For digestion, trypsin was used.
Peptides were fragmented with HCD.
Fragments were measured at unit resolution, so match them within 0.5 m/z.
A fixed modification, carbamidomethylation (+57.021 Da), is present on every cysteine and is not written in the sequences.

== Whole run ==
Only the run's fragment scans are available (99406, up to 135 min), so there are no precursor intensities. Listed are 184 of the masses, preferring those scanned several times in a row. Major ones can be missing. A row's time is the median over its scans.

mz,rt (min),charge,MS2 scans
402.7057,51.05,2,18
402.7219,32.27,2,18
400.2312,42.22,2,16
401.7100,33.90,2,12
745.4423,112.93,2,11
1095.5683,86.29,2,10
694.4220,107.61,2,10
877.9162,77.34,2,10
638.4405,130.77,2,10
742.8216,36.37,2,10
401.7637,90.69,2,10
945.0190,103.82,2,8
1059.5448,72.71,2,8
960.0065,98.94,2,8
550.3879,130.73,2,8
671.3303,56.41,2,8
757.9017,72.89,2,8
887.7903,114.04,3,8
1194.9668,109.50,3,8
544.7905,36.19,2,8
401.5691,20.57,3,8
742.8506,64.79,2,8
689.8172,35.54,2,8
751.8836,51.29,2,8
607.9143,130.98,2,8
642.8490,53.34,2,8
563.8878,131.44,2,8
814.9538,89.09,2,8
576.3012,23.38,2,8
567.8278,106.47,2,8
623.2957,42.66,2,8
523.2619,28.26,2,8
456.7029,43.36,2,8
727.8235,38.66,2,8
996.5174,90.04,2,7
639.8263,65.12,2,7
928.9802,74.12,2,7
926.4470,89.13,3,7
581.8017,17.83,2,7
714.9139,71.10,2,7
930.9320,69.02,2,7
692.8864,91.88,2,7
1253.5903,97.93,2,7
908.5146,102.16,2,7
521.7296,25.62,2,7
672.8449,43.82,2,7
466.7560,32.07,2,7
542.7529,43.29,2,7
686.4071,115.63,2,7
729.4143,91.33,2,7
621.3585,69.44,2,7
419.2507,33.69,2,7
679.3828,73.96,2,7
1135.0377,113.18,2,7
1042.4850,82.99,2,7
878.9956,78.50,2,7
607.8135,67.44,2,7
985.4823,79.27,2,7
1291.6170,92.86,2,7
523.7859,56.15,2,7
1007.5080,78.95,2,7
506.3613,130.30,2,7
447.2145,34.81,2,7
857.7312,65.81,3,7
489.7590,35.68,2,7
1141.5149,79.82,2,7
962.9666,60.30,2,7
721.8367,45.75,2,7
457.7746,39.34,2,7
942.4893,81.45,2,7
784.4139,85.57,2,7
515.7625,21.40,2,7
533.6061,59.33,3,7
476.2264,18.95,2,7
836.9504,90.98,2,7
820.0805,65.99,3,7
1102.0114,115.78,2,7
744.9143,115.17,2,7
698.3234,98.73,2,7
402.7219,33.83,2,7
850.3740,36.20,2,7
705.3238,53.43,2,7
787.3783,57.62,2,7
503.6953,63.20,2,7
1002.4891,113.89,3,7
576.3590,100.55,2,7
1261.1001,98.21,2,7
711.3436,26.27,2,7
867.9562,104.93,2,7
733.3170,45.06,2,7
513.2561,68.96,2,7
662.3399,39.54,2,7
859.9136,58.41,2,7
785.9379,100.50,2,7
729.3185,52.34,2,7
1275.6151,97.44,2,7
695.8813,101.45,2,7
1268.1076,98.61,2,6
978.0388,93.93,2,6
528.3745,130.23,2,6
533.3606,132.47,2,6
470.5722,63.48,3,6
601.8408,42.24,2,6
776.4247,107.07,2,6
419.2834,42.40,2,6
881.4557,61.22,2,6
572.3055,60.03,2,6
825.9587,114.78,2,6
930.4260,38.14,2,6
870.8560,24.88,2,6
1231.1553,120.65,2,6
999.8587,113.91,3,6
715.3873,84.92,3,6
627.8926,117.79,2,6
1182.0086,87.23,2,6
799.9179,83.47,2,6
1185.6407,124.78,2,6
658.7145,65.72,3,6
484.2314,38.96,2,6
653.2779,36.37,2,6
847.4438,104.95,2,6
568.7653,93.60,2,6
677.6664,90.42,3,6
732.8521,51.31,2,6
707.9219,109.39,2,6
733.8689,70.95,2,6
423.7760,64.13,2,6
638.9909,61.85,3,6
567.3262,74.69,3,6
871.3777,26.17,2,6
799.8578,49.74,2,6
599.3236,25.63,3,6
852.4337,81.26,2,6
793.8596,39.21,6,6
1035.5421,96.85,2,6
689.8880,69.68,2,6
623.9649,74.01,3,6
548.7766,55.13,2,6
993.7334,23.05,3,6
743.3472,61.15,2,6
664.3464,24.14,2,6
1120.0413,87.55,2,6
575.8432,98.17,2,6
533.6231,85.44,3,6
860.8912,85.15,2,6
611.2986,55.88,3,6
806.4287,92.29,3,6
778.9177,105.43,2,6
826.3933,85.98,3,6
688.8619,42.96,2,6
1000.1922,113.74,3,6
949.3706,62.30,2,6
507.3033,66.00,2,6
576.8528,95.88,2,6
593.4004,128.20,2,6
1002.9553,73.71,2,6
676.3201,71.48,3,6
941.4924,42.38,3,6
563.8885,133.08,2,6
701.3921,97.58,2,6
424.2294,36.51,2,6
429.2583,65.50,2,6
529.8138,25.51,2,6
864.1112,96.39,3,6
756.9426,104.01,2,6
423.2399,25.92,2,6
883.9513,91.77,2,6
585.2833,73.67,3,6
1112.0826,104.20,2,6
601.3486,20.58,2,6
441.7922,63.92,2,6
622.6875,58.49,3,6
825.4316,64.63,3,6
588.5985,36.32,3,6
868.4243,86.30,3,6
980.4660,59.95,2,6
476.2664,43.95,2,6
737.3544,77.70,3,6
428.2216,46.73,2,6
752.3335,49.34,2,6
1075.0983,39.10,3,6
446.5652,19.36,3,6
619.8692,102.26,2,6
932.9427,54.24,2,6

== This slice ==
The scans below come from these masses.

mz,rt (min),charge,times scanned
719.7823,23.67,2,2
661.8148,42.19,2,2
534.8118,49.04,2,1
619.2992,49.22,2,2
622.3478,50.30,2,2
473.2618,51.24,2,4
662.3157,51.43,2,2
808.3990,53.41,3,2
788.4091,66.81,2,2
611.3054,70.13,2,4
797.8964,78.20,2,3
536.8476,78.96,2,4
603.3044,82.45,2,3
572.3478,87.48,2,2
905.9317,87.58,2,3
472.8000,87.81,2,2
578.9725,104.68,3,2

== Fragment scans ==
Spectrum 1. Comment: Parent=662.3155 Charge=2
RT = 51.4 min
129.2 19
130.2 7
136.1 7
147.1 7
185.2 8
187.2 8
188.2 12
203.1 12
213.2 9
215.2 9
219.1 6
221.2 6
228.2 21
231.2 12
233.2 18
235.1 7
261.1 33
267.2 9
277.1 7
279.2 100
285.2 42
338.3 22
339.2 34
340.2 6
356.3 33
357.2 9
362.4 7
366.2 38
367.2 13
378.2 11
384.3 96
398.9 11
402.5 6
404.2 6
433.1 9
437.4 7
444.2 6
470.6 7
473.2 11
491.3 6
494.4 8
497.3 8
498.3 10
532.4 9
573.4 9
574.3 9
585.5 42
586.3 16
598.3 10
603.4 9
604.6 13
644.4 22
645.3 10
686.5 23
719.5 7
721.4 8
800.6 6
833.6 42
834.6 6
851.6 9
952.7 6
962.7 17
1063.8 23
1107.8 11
Fragment matches:
mz,ion
585.5,y6
686.5,y7 +T
833.6,y8 +F
962.7,y9 +E
1063.8,y10 +T
532.4,y10²⁺
261.1,b2 +ME
362.4,b3 +T
491.3,b4 +E
129.2,y1-H2O
473.2,b4-H2O
721.4,b6-H2O
233.2,a2
834.6,y8 isotope
Leading candidate: METEFTPGNVAK
Probability correct: 0.99
Competing matches: none

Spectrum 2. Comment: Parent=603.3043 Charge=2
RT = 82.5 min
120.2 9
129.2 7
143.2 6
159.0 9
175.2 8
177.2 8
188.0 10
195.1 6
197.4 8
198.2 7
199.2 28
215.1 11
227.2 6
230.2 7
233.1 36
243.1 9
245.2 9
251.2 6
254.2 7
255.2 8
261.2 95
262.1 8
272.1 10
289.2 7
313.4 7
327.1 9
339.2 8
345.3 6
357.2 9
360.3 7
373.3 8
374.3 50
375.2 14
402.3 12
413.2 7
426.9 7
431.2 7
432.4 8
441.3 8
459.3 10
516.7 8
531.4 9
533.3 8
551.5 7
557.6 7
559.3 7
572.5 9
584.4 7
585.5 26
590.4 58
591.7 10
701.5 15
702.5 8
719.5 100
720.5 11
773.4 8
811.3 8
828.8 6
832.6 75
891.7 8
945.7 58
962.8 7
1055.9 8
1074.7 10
Fragment matches:
mz,ion
175.2,y1 +R
289.2,y2 +N
402.3,y3 +L
533.3,y4 +M
590.4,y5 +G
719.5,y6 +E
360.3,y6²⁺
832.6,y7 +I
945.7,y8 +L
1074.7,y9 +E
261.2,b2 +ME
374.3,b3 +L
701.5,y6-H2O
243.1,b2-H2O
233.1,a2
375.2,b3 isotope
720.5,y6 isotope
Leading candidate: MELIEGMLNR
Probability correct: 0.99
Competing matches: none

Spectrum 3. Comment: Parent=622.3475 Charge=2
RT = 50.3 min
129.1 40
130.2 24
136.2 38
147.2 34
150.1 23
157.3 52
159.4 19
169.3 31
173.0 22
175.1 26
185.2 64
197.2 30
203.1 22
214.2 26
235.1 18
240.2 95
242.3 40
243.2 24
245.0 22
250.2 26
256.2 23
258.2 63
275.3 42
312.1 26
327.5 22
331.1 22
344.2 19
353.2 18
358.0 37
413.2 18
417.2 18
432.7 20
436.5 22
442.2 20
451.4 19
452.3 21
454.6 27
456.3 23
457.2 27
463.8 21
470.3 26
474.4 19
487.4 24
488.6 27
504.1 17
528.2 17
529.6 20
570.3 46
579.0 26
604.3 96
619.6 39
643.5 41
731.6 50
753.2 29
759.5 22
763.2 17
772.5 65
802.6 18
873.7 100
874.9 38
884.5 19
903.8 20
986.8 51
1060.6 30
Fragment matches:
mz,ion
147.2,y1 +K
275.3,y2 +Q
487.4,y4 +VI
643.5,y6 +GV
772.5,y7 +E
873.7,y8 +T
986.8,y9 +L
258.2,b2 +EQ
129.1,y1-H2O
240.2,b2-H2O
874.9,y8 isotope
Leading candidate: EQLTEGVVIQK
Probability correct: 0.99
Competing matches: none

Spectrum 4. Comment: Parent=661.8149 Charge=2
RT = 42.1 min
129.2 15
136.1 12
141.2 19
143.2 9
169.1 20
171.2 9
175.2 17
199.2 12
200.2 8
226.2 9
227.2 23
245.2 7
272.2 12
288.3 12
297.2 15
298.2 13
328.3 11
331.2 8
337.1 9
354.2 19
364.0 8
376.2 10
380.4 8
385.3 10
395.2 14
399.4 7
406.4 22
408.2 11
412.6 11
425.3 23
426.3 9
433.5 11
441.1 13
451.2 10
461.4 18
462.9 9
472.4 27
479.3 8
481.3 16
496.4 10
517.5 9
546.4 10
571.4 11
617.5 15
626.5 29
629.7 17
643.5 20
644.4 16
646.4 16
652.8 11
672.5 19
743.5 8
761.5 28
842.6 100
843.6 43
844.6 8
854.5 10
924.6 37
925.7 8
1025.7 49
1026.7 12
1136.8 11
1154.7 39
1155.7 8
Fragment matches:
mz,ion
175.2,y1 +R
517.5,y4 +QLT
646.4,y5 +E
761.5,y6 +D
924.6,y7 +Y
462.9,y7²⁺
1025.7,y8 +T
1154.7,y9 +E
626.5,y10²⁺ +P
169.1,b2 +AP
399.4,b4 +ET
141.2,a2
652.8,prec-H2O²⁺
136.1,imm. Y
925.7,y7 isotope
1026.7,y8 isotope
1155.7,y9 isotope
Leading candidate: APETYDEQLTR
Probability correct: 0.99
Competing matches: none

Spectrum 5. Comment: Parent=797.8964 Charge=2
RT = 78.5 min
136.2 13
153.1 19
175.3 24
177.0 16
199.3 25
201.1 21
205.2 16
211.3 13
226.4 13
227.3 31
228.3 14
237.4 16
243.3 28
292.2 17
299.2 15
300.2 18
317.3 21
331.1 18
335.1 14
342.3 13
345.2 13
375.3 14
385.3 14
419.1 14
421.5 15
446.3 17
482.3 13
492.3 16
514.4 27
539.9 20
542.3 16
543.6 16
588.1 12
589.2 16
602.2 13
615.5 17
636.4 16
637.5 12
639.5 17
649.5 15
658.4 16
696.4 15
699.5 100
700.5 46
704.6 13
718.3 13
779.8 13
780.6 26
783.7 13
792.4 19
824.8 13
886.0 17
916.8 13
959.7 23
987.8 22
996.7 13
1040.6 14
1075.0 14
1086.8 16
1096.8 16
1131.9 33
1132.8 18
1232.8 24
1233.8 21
Fragment matches:
mz,ion
175.3,y1 +R
699.5,y6
959.7,y8 +FI
1131.9,y10 +GD
1232.8,y11 +T
205.2,b2 +FG
292.2,b3 +S
636.4,b7
783.7,b8 +F
345.2,b4-H2O
446.3,b5-H2O
700.5,y6 isotope
1132.8,y10 isotope
1233.8,y11 isotope
Leading candidate: FGSATGDFIPLQGER
Probability correct: 0.99
Competing matches: none

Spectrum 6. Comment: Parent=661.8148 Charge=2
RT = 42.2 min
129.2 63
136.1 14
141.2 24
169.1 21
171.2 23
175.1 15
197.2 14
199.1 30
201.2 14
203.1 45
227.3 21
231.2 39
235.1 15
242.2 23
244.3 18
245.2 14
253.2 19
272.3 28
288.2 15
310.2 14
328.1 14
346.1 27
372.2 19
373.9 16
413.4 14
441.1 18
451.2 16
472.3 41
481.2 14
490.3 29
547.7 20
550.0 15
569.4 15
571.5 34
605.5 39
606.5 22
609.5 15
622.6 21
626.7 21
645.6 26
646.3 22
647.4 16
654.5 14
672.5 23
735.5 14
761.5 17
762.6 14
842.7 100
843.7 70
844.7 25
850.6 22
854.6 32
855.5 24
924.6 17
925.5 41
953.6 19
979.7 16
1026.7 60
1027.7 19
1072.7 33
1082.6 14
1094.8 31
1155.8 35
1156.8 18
The same precursor as scan 4 and at about the same time. Recurring here: scan 4's b2, y1, y6 and y7.
Fragment matches:
mz,ion
175.1,y1 +R
761.5,y6
924.6,y7 +Y
169.1,b2 +AP
141.2,a2
372.2,y3-NH3 or y6-H2O²⁺
136.1,imm. Y
Leading candidate: APETYDEQLTR
Probability correct: 0.90
Competing matches: none

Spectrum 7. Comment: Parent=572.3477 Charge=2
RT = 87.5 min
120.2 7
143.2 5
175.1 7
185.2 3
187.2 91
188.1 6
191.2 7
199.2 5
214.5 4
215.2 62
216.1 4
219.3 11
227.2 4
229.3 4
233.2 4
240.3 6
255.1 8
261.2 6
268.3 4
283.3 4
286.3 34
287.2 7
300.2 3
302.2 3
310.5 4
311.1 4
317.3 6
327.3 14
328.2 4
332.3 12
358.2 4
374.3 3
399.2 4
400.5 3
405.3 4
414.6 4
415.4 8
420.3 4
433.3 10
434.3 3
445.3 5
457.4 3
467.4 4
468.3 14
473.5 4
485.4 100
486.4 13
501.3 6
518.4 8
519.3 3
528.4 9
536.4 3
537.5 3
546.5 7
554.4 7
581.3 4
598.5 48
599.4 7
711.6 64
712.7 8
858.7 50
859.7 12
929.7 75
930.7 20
Fragment matches:
mz,ion
175.1,y1 +R
317.3,y3 +AA
485.4,y5 +PA
598.5,y6 +I
711.6,y7 +L
858.7,y8 +F
929.7,y9 +A
215.2,b2 +TL
286.3,b3 +A
433.3,b4 +F
546.5,b5 +L
229.3,y2-NH3
468.3,y5-NH3
268.3,b3-H2O
415.4,b4-H2O
528.4,b5-H2O
187.2,a2
405.3,a4
120.2,imm. F
434.3,b4 isotope
486.4,y5 isotope
599.4,y6 isotope
712.7,y7 isotope
859.7,y8 isotope
930.7,y9 isotope
Leading candidate: TLAFLIPAAAR
Probability correct: 0.99
Competing matches: none

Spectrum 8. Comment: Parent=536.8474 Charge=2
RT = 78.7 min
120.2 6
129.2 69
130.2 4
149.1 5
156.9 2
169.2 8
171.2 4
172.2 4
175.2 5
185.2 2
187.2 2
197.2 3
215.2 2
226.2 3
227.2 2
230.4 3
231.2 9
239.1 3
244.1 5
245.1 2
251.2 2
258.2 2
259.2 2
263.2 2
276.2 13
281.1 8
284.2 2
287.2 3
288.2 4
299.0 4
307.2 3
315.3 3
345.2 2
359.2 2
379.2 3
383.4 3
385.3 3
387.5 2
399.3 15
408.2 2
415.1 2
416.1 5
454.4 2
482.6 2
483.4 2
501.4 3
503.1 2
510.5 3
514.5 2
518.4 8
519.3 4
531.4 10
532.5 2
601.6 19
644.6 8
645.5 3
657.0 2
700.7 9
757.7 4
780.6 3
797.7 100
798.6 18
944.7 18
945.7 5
Fragment matches:
mz,ion
175.2,y1 +R
288.2,y2 +L
514.5,y4 +LL
601.6,y5 +S
700.7,y6 +V
797.7,y7 +P
399.3,y7²⁺
944.7,y8 +F
276.2,b2 +KF
383.4,y3-H2O
780.6,y7-NH3
454.4,b4-H2O
531.4,a5
120.2,imm. F
798.6,y7 isotope
945.7,y8 isotope
Leading candidate: KFPVSLLLR
Probability correct: 0.99
Competing matches: none

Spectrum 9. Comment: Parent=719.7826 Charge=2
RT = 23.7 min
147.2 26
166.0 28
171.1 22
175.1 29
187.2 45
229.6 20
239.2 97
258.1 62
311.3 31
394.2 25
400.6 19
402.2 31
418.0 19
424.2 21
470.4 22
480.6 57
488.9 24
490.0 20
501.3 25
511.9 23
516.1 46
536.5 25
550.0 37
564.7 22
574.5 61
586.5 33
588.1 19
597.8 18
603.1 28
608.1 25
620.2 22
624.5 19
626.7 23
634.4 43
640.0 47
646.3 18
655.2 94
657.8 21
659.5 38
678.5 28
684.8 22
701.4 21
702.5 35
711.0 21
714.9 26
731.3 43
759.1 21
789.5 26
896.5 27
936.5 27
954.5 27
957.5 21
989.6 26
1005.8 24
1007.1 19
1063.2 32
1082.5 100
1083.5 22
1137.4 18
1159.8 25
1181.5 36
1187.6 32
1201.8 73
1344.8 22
Fragment matches: nothing assigned
Leading candidate: none found

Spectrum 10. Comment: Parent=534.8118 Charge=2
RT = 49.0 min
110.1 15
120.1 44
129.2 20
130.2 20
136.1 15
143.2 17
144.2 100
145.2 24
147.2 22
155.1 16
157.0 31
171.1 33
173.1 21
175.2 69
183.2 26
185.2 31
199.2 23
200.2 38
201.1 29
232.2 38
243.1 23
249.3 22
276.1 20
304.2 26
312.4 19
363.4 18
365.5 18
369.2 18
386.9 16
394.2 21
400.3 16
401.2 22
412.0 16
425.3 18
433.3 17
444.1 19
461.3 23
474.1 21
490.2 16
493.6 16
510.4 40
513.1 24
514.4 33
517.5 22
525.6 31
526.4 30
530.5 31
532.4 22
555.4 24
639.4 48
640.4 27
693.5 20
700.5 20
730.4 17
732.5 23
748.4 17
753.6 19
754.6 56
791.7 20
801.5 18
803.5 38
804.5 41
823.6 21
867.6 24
Fragment matches:
mz,ion
175.2,y1 +R
401.2,y3 +LL
514.4,y4 +L
700.5,y6 +AD
369.2,b3 +RPD
555.4,b5 +AD
157.0,y1-H2O
129.2,a1
525.6,prec-H2O²⁺
Leading candidate: RPDADLLLR
Probability correct: 0.90
Competing matches: none

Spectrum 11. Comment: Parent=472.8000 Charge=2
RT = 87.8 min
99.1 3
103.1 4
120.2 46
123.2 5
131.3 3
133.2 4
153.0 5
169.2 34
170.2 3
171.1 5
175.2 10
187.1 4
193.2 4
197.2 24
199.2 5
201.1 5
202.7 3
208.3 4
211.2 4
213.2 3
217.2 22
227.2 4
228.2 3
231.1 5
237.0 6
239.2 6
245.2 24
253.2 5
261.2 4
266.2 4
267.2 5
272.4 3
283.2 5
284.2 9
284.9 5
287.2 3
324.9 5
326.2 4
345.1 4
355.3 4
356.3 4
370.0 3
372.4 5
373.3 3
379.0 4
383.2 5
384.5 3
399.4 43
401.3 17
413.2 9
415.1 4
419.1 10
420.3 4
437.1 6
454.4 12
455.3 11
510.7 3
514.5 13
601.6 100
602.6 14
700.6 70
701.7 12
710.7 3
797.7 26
Compared with scan 8, this peptide measures about 128.09 Da lighter. The peaks in common include scan 8's y1, y4, y5, y6, y7 and y7²⁺.
Fragment matches:
mz,ion
175.2,y1 +R
401.3,y3 +LL
514.5,y4 +L
601.6,y5 +S
700.6,y6 +V
797.7,y7 +P
399.4,y7²⁺
245.2,b2 +FP
227.2,b2-H2O
326.2,b3-H2O
217.2,a2
602.6,y5 isotope
701.7,y6 isotope
Leading candidate: FPVSLLLR
Probability correct: 0.99
Competing matches: none

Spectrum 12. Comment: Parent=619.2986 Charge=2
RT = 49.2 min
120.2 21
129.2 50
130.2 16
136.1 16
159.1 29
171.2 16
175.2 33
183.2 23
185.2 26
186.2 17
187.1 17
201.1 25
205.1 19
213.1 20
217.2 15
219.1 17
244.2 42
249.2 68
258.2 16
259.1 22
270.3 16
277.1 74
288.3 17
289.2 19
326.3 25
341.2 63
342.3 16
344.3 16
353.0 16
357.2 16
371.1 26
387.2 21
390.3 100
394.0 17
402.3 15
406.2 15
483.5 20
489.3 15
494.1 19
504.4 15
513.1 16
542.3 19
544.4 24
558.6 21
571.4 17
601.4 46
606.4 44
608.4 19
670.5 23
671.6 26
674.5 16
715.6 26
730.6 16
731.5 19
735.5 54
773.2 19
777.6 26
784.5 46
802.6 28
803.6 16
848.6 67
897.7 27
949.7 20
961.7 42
Against scan 2, this peptide measures about 31.99 Da heavier. Shared peaks include that scan's y1, y2 and y3.
Fragment matches:
mz,ion
175.2,y1 +R
289.2,y2 +N
402.3,y3 +L
606.4,y5 +GM[+15.9949]
735.5,y6 +E
848.6,y7 +I
961.7,y8 +L
277.1,b2 +M[+15.9949]E
390.3,b3 +L
949.7,b8
259.1,b2-H2O
120.2,a1
249.2,a2
Leading candidate: M[+15.9949]ELIEGM[+15.9949]LNR
Probability correct: 0.99
Competing matches: none

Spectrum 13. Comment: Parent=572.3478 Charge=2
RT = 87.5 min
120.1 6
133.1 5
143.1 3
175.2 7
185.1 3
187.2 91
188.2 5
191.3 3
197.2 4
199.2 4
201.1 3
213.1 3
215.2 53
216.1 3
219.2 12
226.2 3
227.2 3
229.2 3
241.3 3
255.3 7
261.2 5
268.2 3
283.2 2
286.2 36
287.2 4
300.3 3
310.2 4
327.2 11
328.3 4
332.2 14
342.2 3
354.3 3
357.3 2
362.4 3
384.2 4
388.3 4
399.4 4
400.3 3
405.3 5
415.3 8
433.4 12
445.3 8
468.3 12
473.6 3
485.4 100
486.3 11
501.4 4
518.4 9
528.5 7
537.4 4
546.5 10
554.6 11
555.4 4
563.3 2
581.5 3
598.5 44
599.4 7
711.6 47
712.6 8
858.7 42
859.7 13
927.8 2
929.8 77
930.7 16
The same precursor as scan 7 and at about the same time. The peaks in common include scan 7's b4, b5, y1, y5, y6, y7, y8 and y9.
Fragment matches:
mz,ion
175.2,y1 +R
388.3,y4 +AAA
485.4,y5 +P
598.5,y6 +I
711.6,y7 +L
858.7,y8 +F
929.8,y9 +A
215.2,b2 +TL
286.2,b3 +A
433.4,b4 +F
546.5,b5 +L
468.3,y5-NH3
581.5,y6-NH3
197.2,b2-H2O
268.2,b3-H2O
415.3,b4-H2O
528.5,b5-H2O
187.2,a2
405.3,a4
518.4,a5
120.1,imm. F
486.3,y5 isotope
599.4,y6 isotope
712.6,y7 isotope
859.7,y8 isotope
930.7,y9 isotope
Leading candidate: TLAFLIPAAAR
Probability correct: 0.99
Competing matches: none

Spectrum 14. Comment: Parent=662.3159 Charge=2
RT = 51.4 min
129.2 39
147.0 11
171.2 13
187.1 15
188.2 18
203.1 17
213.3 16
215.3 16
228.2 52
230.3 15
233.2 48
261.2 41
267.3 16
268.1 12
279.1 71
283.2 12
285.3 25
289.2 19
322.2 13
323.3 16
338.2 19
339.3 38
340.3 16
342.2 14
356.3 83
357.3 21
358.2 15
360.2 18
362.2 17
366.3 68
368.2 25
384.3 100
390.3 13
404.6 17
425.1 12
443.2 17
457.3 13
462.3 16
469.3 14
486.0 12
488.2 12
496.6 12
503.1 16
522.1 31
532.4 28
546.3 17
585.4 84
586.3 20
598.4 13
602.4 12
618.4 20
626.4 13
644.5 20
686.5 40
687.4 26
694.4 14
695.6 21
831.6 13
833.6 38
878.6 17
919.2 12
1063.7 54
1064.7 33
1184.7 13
Same precursor as scan 1 and at about the same time. The peaks in common include scan 1's b2, b3, y6, y7, y8, y10 and y10²⁺.
Fragment matches:
mz,ion
147.0,y1 +K
488.2,y5
585.4,y6 +P
686.5,y7 +T
833.6,y8 +F
1063.7,y10 +TE
532.4,y10²⁺
261.2,b2 +ME
362.2,b3 +T
129.2,y1-H2O
233.2,a2
586.3,y6 isotope
1064.7,y10 isotope
Leading candidate: METEFTPGNVAK
Probability correct: 0.99
Competing matches: none

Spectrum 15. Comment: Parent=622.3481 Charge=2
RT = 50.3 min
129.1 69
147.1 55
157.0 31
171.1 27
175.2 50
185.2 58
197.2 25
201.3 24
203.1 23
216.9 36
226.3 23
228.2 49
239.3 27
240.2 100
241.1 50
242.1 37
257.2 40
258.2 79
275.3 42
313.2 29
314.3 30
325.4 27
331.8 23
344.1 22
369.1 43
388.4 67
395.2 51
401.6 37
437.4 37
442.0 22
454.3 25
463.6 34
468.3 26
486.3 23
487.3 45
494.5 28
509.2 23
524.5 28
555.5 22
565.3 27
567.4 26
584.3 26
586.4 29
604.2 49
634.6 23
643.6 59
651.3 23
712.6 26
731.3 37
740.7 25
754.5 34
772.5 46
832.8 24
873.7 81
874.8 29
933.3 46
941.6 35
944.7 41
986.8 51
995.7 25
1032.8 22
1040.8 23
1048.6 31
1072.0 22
The same precursor as scan 3 and at about the same time. Recurring here: scan 3's b2, y1, y2, y4, y6, y7, y8 and y9.
Fragment matches:
mz,ion
147.1,y1 +K
275.3,y2 +Q
388.4,y3 +I
487.3,y4 +V
586.4,y5 +V
643.6,y6 +G
772.5,y7 +E
873.7,y8 +T
437.4,y8²⁺
986.8,y9 +L
258.2,b2 +EQ
129.1,y1-H2O
257.2,y2-H2O
240.2,b2-H2O
454.3,b4-H2O
584.3,b5-NH3
874.8,y8 isotope
Leading candidate: EQLTEGVVIQK
Probability correct: 0.99
Competing matches: none

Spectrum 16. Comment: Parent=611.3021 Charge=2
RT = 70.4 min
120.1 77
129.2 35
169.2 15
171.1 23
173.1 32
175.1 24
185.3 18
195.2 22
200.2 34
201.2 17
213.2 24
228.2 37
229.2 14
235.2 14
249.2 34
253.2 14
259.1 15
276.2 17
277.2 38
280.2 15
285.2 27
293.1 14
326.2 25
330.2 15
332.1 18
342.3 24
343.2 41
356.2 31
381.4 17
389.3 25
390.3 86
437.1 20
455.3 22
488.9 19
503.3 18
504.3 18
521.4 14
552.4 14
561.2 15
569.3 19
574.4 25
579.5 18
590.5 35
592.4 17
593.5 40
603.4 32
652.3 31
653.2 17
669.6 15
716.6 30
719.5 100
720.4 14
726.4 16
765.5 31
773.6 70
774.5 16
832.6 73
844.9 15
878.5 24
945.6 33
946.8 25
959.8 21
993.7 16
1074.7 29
Against scan 12, the neutral mass is about 15.99 Da lighter. The peaks in common include that scan's b2, b3 and y1. Moved by the same mass: that scan's y5 to 590.5, y6 to 719.5, y7 to 832.6, y8 to 945.6.
Fragment matches:
mz,ion
175.1,y1 +R
590.5,y5
719.5,y6 +E
832.6,y7 +I
945.6,y8 +L
1074.7,y9 +E
277.2,b2 +M[+15.9949]E
390.3,b3 +L
503.3,b4 +I
259.1,b2-H2O
120.1,a1
249.2,a2
720.4,y6 isotope
Leading candidate: M[+15.9949]ELIEGMLNR
Probability correct: 0.99
Competing matches: none

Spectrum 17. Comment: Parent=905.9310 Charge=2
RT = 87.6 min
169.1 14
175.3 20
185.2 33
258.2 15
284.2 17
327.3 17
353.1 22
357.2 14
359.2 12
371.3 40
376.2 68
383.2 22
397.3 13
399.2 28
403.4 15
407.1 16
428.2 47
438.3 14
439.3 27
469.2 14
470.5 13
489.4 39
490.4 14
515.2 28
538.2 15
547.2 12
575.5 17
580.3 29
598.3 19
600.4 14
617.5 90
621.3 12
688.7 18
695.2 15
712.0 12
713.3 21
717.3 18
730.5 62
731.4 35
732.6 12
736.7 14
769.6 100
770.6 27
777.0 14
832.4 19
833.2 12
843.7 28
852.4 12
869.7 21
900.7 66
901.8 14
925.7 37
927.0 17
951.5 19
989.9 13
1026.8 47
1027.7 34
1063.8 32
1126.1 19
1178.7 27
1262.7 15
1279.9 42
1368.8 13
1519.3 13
Fragment matches: nothing assigned
Leading candidate: no confident match

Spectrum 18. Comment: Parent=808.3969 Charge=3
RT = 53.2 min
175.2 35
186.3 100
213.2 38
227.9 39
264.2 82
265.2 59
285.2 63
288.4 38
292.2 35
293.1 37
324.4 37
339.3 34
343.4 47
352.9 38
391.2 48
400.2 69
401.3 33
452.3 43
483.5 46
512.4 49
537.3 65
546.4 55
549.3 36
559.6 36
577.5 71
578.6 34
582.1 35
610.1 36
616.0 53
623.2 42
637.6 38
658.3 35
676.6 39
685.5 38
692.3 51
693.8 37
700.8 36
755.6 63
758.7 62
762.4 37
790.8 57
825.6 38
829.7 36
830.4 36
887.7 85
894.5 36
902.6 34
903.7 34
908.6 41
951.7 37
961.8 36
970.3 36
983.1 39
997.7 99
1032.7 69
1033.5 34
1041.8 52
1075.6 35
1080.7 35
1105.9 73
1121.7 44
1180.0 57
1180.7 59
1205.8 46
Fragment matches: nothing assigned
Leading candidate: no confident match

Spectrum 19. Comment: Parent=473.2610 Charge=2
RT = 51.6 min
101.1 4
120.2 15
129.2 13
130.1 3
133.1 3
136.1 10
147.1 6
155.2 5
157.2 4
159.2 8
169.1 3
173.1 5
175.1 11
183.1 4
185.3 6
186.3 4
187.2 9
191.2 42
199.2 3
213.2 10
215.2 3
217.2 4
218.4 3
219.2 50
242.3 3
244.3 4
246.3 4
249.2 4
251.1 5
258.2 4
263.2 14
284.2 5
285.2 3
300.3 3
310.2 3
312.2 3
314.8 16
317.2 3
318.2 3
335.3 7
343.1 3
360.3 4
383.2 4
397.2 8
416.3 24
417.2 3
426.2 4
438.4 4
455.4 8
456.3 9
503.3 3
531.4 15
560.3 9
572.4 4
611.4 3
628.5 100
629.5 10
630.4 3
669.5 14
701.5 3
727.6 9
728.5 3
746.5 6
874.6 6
Fragment matches:
mz,ion
175.1,y1 +R
246.3,y2 +A
317.2,y3 +A
416.3,y4 +V
531.4,y5 +D
628.5,y6 +P
314.8,y6²⁺
727.6,y7 +V
874.6,y8 +F
219.2,b2 +AF
318.2,b3 +V
629.5,b6 +PDV
157.2,y1-H2O
397.2,b4-H2O
191.2,a2
120.2,imm. F
417.2,y4 isotope
630.4,b6 isotope
728.5,y7 isotope
Leading candidate: AFVPDVAAR
Probability correct: 0.99
Competing matches: none

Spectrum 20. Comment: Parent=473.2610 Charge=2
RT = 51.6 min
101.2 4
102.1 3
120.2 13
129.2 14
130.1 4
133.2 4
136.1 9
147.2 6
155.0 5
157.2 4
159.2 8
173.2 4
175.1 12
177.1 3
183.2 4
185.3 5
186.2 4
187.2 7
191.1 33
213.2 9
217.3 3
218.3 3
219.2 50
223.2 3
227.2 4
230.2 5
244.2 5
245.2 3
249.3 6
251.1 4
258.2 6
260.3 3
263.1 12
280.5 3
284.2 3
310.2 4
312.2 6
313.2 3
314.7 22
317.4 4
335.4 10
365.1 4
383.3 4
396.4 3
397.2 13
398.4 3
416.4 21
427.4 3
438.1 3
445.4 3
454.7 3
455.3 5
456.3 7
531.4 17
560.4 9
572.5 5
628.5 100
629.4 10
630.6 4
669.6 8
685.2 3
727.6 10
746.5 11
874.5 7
Same precursor as scan 19 and at about the same time. The peaks in common include that scan's y1, y3, y4, y5, y6, y6²⁺, y7 and y8.
Fragment matches:
mz,ion
175.1,y1 +R
317.4,y3 +AA
416.4,y4 +V
531.4,y5 +D
628.5,y6 +P
314.7,y6²⁺
727.6,y7 +V
874.5,y8 +F
219.2,b2 +AF
629.4,b6
157.2,y1-H2O
397.2,b4-H2O
191.1,a2
120.2,imm. F
630.6,b6 isotope
Leading candidate: AFVPDVAAR
Probability correct: 0.99
Competing matches: none

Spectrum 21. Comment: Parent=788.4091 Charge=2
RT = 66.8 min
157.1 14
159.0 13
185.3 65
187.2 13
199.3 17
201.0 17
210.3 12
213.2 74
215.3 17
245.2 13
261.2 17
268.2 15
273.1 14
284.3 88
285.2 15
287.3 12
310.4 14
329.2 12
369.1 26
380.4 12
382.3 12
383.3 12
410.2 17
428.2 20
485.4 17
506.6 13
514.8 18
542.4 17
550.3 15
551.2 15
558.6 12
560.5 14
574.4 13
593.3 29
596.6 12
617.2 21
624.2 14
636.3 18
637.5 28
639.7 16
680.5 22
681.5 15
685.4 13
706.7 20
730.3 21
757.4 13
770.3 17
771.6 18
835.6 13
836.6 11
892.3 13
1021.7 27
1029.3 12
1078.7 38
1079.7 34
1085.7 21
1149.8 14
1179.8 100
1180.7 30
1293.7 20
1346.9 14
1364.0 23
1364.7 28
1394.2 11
Fragment matches:
mz,ion
593.3,y5
706.7,y6 +L
1021.7,y9 +EDA
1078.7,y10 +G
1179.8,y11 +T
1364.0,y13 +AI
213.2,b2 +LV
284.3,b3 +A
185.3,a2
1180.7,y11 isotope
Leading candidate: LVAITGEDALTETDK
Probability correct: 0.99
Competing matches: none

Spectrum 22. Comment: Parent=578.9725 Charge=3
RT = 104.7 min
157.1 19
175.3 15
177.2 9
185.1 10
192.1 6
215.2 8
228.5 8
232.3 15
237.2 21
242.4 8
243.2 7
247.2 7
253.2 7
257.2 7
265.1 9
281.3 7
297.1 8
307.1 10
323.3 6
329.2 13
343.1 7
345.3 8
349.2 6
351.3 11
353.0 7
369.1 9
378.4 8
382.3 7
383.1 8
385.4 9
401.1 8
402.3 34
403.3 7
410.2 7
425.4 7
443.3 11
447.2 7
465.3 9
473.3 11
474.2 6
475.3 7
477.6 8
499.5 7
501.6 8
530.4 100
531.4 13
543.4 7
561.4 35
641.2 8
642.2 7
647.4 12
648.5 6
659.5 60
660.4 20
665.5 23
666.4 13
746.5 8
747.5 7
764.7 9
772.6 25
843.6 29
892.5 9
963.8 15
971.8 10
Fragment matches:
mz,ion
175.3,y1 +R
232.3,y2 +G
345.3,y3 +I
402.3,y4 +G
473.3,y5 +A
530.4,y6 +G
659.5,y7 +E
772.6,y8 +L
843.6,y9 +A
971.8,y10 +Q
265.1,b2 +YT
465.3,b4 +EA
665.5,b6 +SL
892.5,b8 +VQ
963.8,b9 +A
215.2,y2-NH3
385.4,y4-NH3
247.2,b2-H2O
647.4,b6-H2O
746.5,b7-H2O
237.2,a2 or y5²⁺
403.3,y4 isotope
531.4,y6 isotope
648.5,b6-H2O isotope
660.4,y7 isotope
666.4,b6 isotope
Leading candidate: YTEASLVQALEGAGIGR
Probability correct: 0.99
Competing matches: none

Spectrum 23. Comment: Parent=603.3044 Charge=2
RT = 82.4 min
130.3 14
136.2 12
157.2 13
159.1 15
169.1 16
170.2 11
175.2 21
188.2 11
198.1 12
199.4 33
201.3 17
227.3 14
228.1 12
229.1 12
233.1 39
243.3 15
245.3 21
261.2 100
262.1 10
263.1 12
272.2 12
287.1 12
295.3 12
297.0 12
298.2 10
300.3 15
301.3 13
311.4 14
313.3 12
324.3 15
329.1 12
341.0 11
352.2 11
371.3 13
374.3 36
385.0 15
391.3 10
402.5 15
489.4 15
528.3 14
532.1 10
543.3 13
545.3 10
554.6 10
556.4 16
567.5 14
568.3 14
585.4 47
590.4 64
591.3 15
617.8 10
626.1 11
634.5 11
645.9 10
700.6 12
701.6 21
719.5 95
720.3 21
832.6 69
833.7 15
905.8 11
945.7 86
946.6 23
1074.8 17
Same precursor as scan 2 and at about the same time. Shared peaks include scan 2's b2, b3, y1, y3, y5, y6, y7 and y8.
Fragment matches:
mz,ion
175.2,y1 +R
402.5,y3 +LN
590.4,y5 +GM
719.5,y6 +E
832.6,y7 +I
945.7,y8 +L
261.2,b2 +ME
374.3,b3 +L
157.2,y1-H2O
272.2,y2-NH3
243.3,b2-H2O
233.1,a2
591.3,y5 isotope
720.3,y6 isotope
833.7,y7 isotope
946.6,y8 isotope
Leading candidate: MELIEGMLNR
Probability correct: 0.99
Competing matches: none

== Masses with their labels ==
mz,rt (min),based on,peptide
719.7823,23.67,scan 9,unassigned
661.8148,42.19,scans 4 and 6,APETYDEQLTR
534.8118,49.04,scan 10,RPDADLLLR
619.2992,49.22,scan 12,M[+15.9949]ELIEGM[+15.9949]LNR
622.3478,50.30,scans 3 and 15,EQLTEGVVIQK
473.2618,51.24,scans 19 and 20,AFVPDVAAR
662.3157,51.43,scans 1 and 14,METEFTPGNVAK
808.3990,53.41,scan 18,unassigned
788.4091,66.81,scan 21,LVAITGEDALTETDK
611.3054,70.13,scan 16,M[+15.9949]ELIEGMLNR
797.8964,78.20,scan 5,FGSATGDFIPLQGER
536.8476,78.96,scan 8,KFPVSLLLR
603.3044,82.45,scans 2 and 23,MELIEGMLNR
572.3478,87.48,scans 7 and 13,TLAFLIPAAAR
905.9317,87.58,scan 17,unassigned
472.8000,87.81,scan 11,FPVSLLLR
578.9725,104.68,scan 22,YTEASLVQALEGAGIGR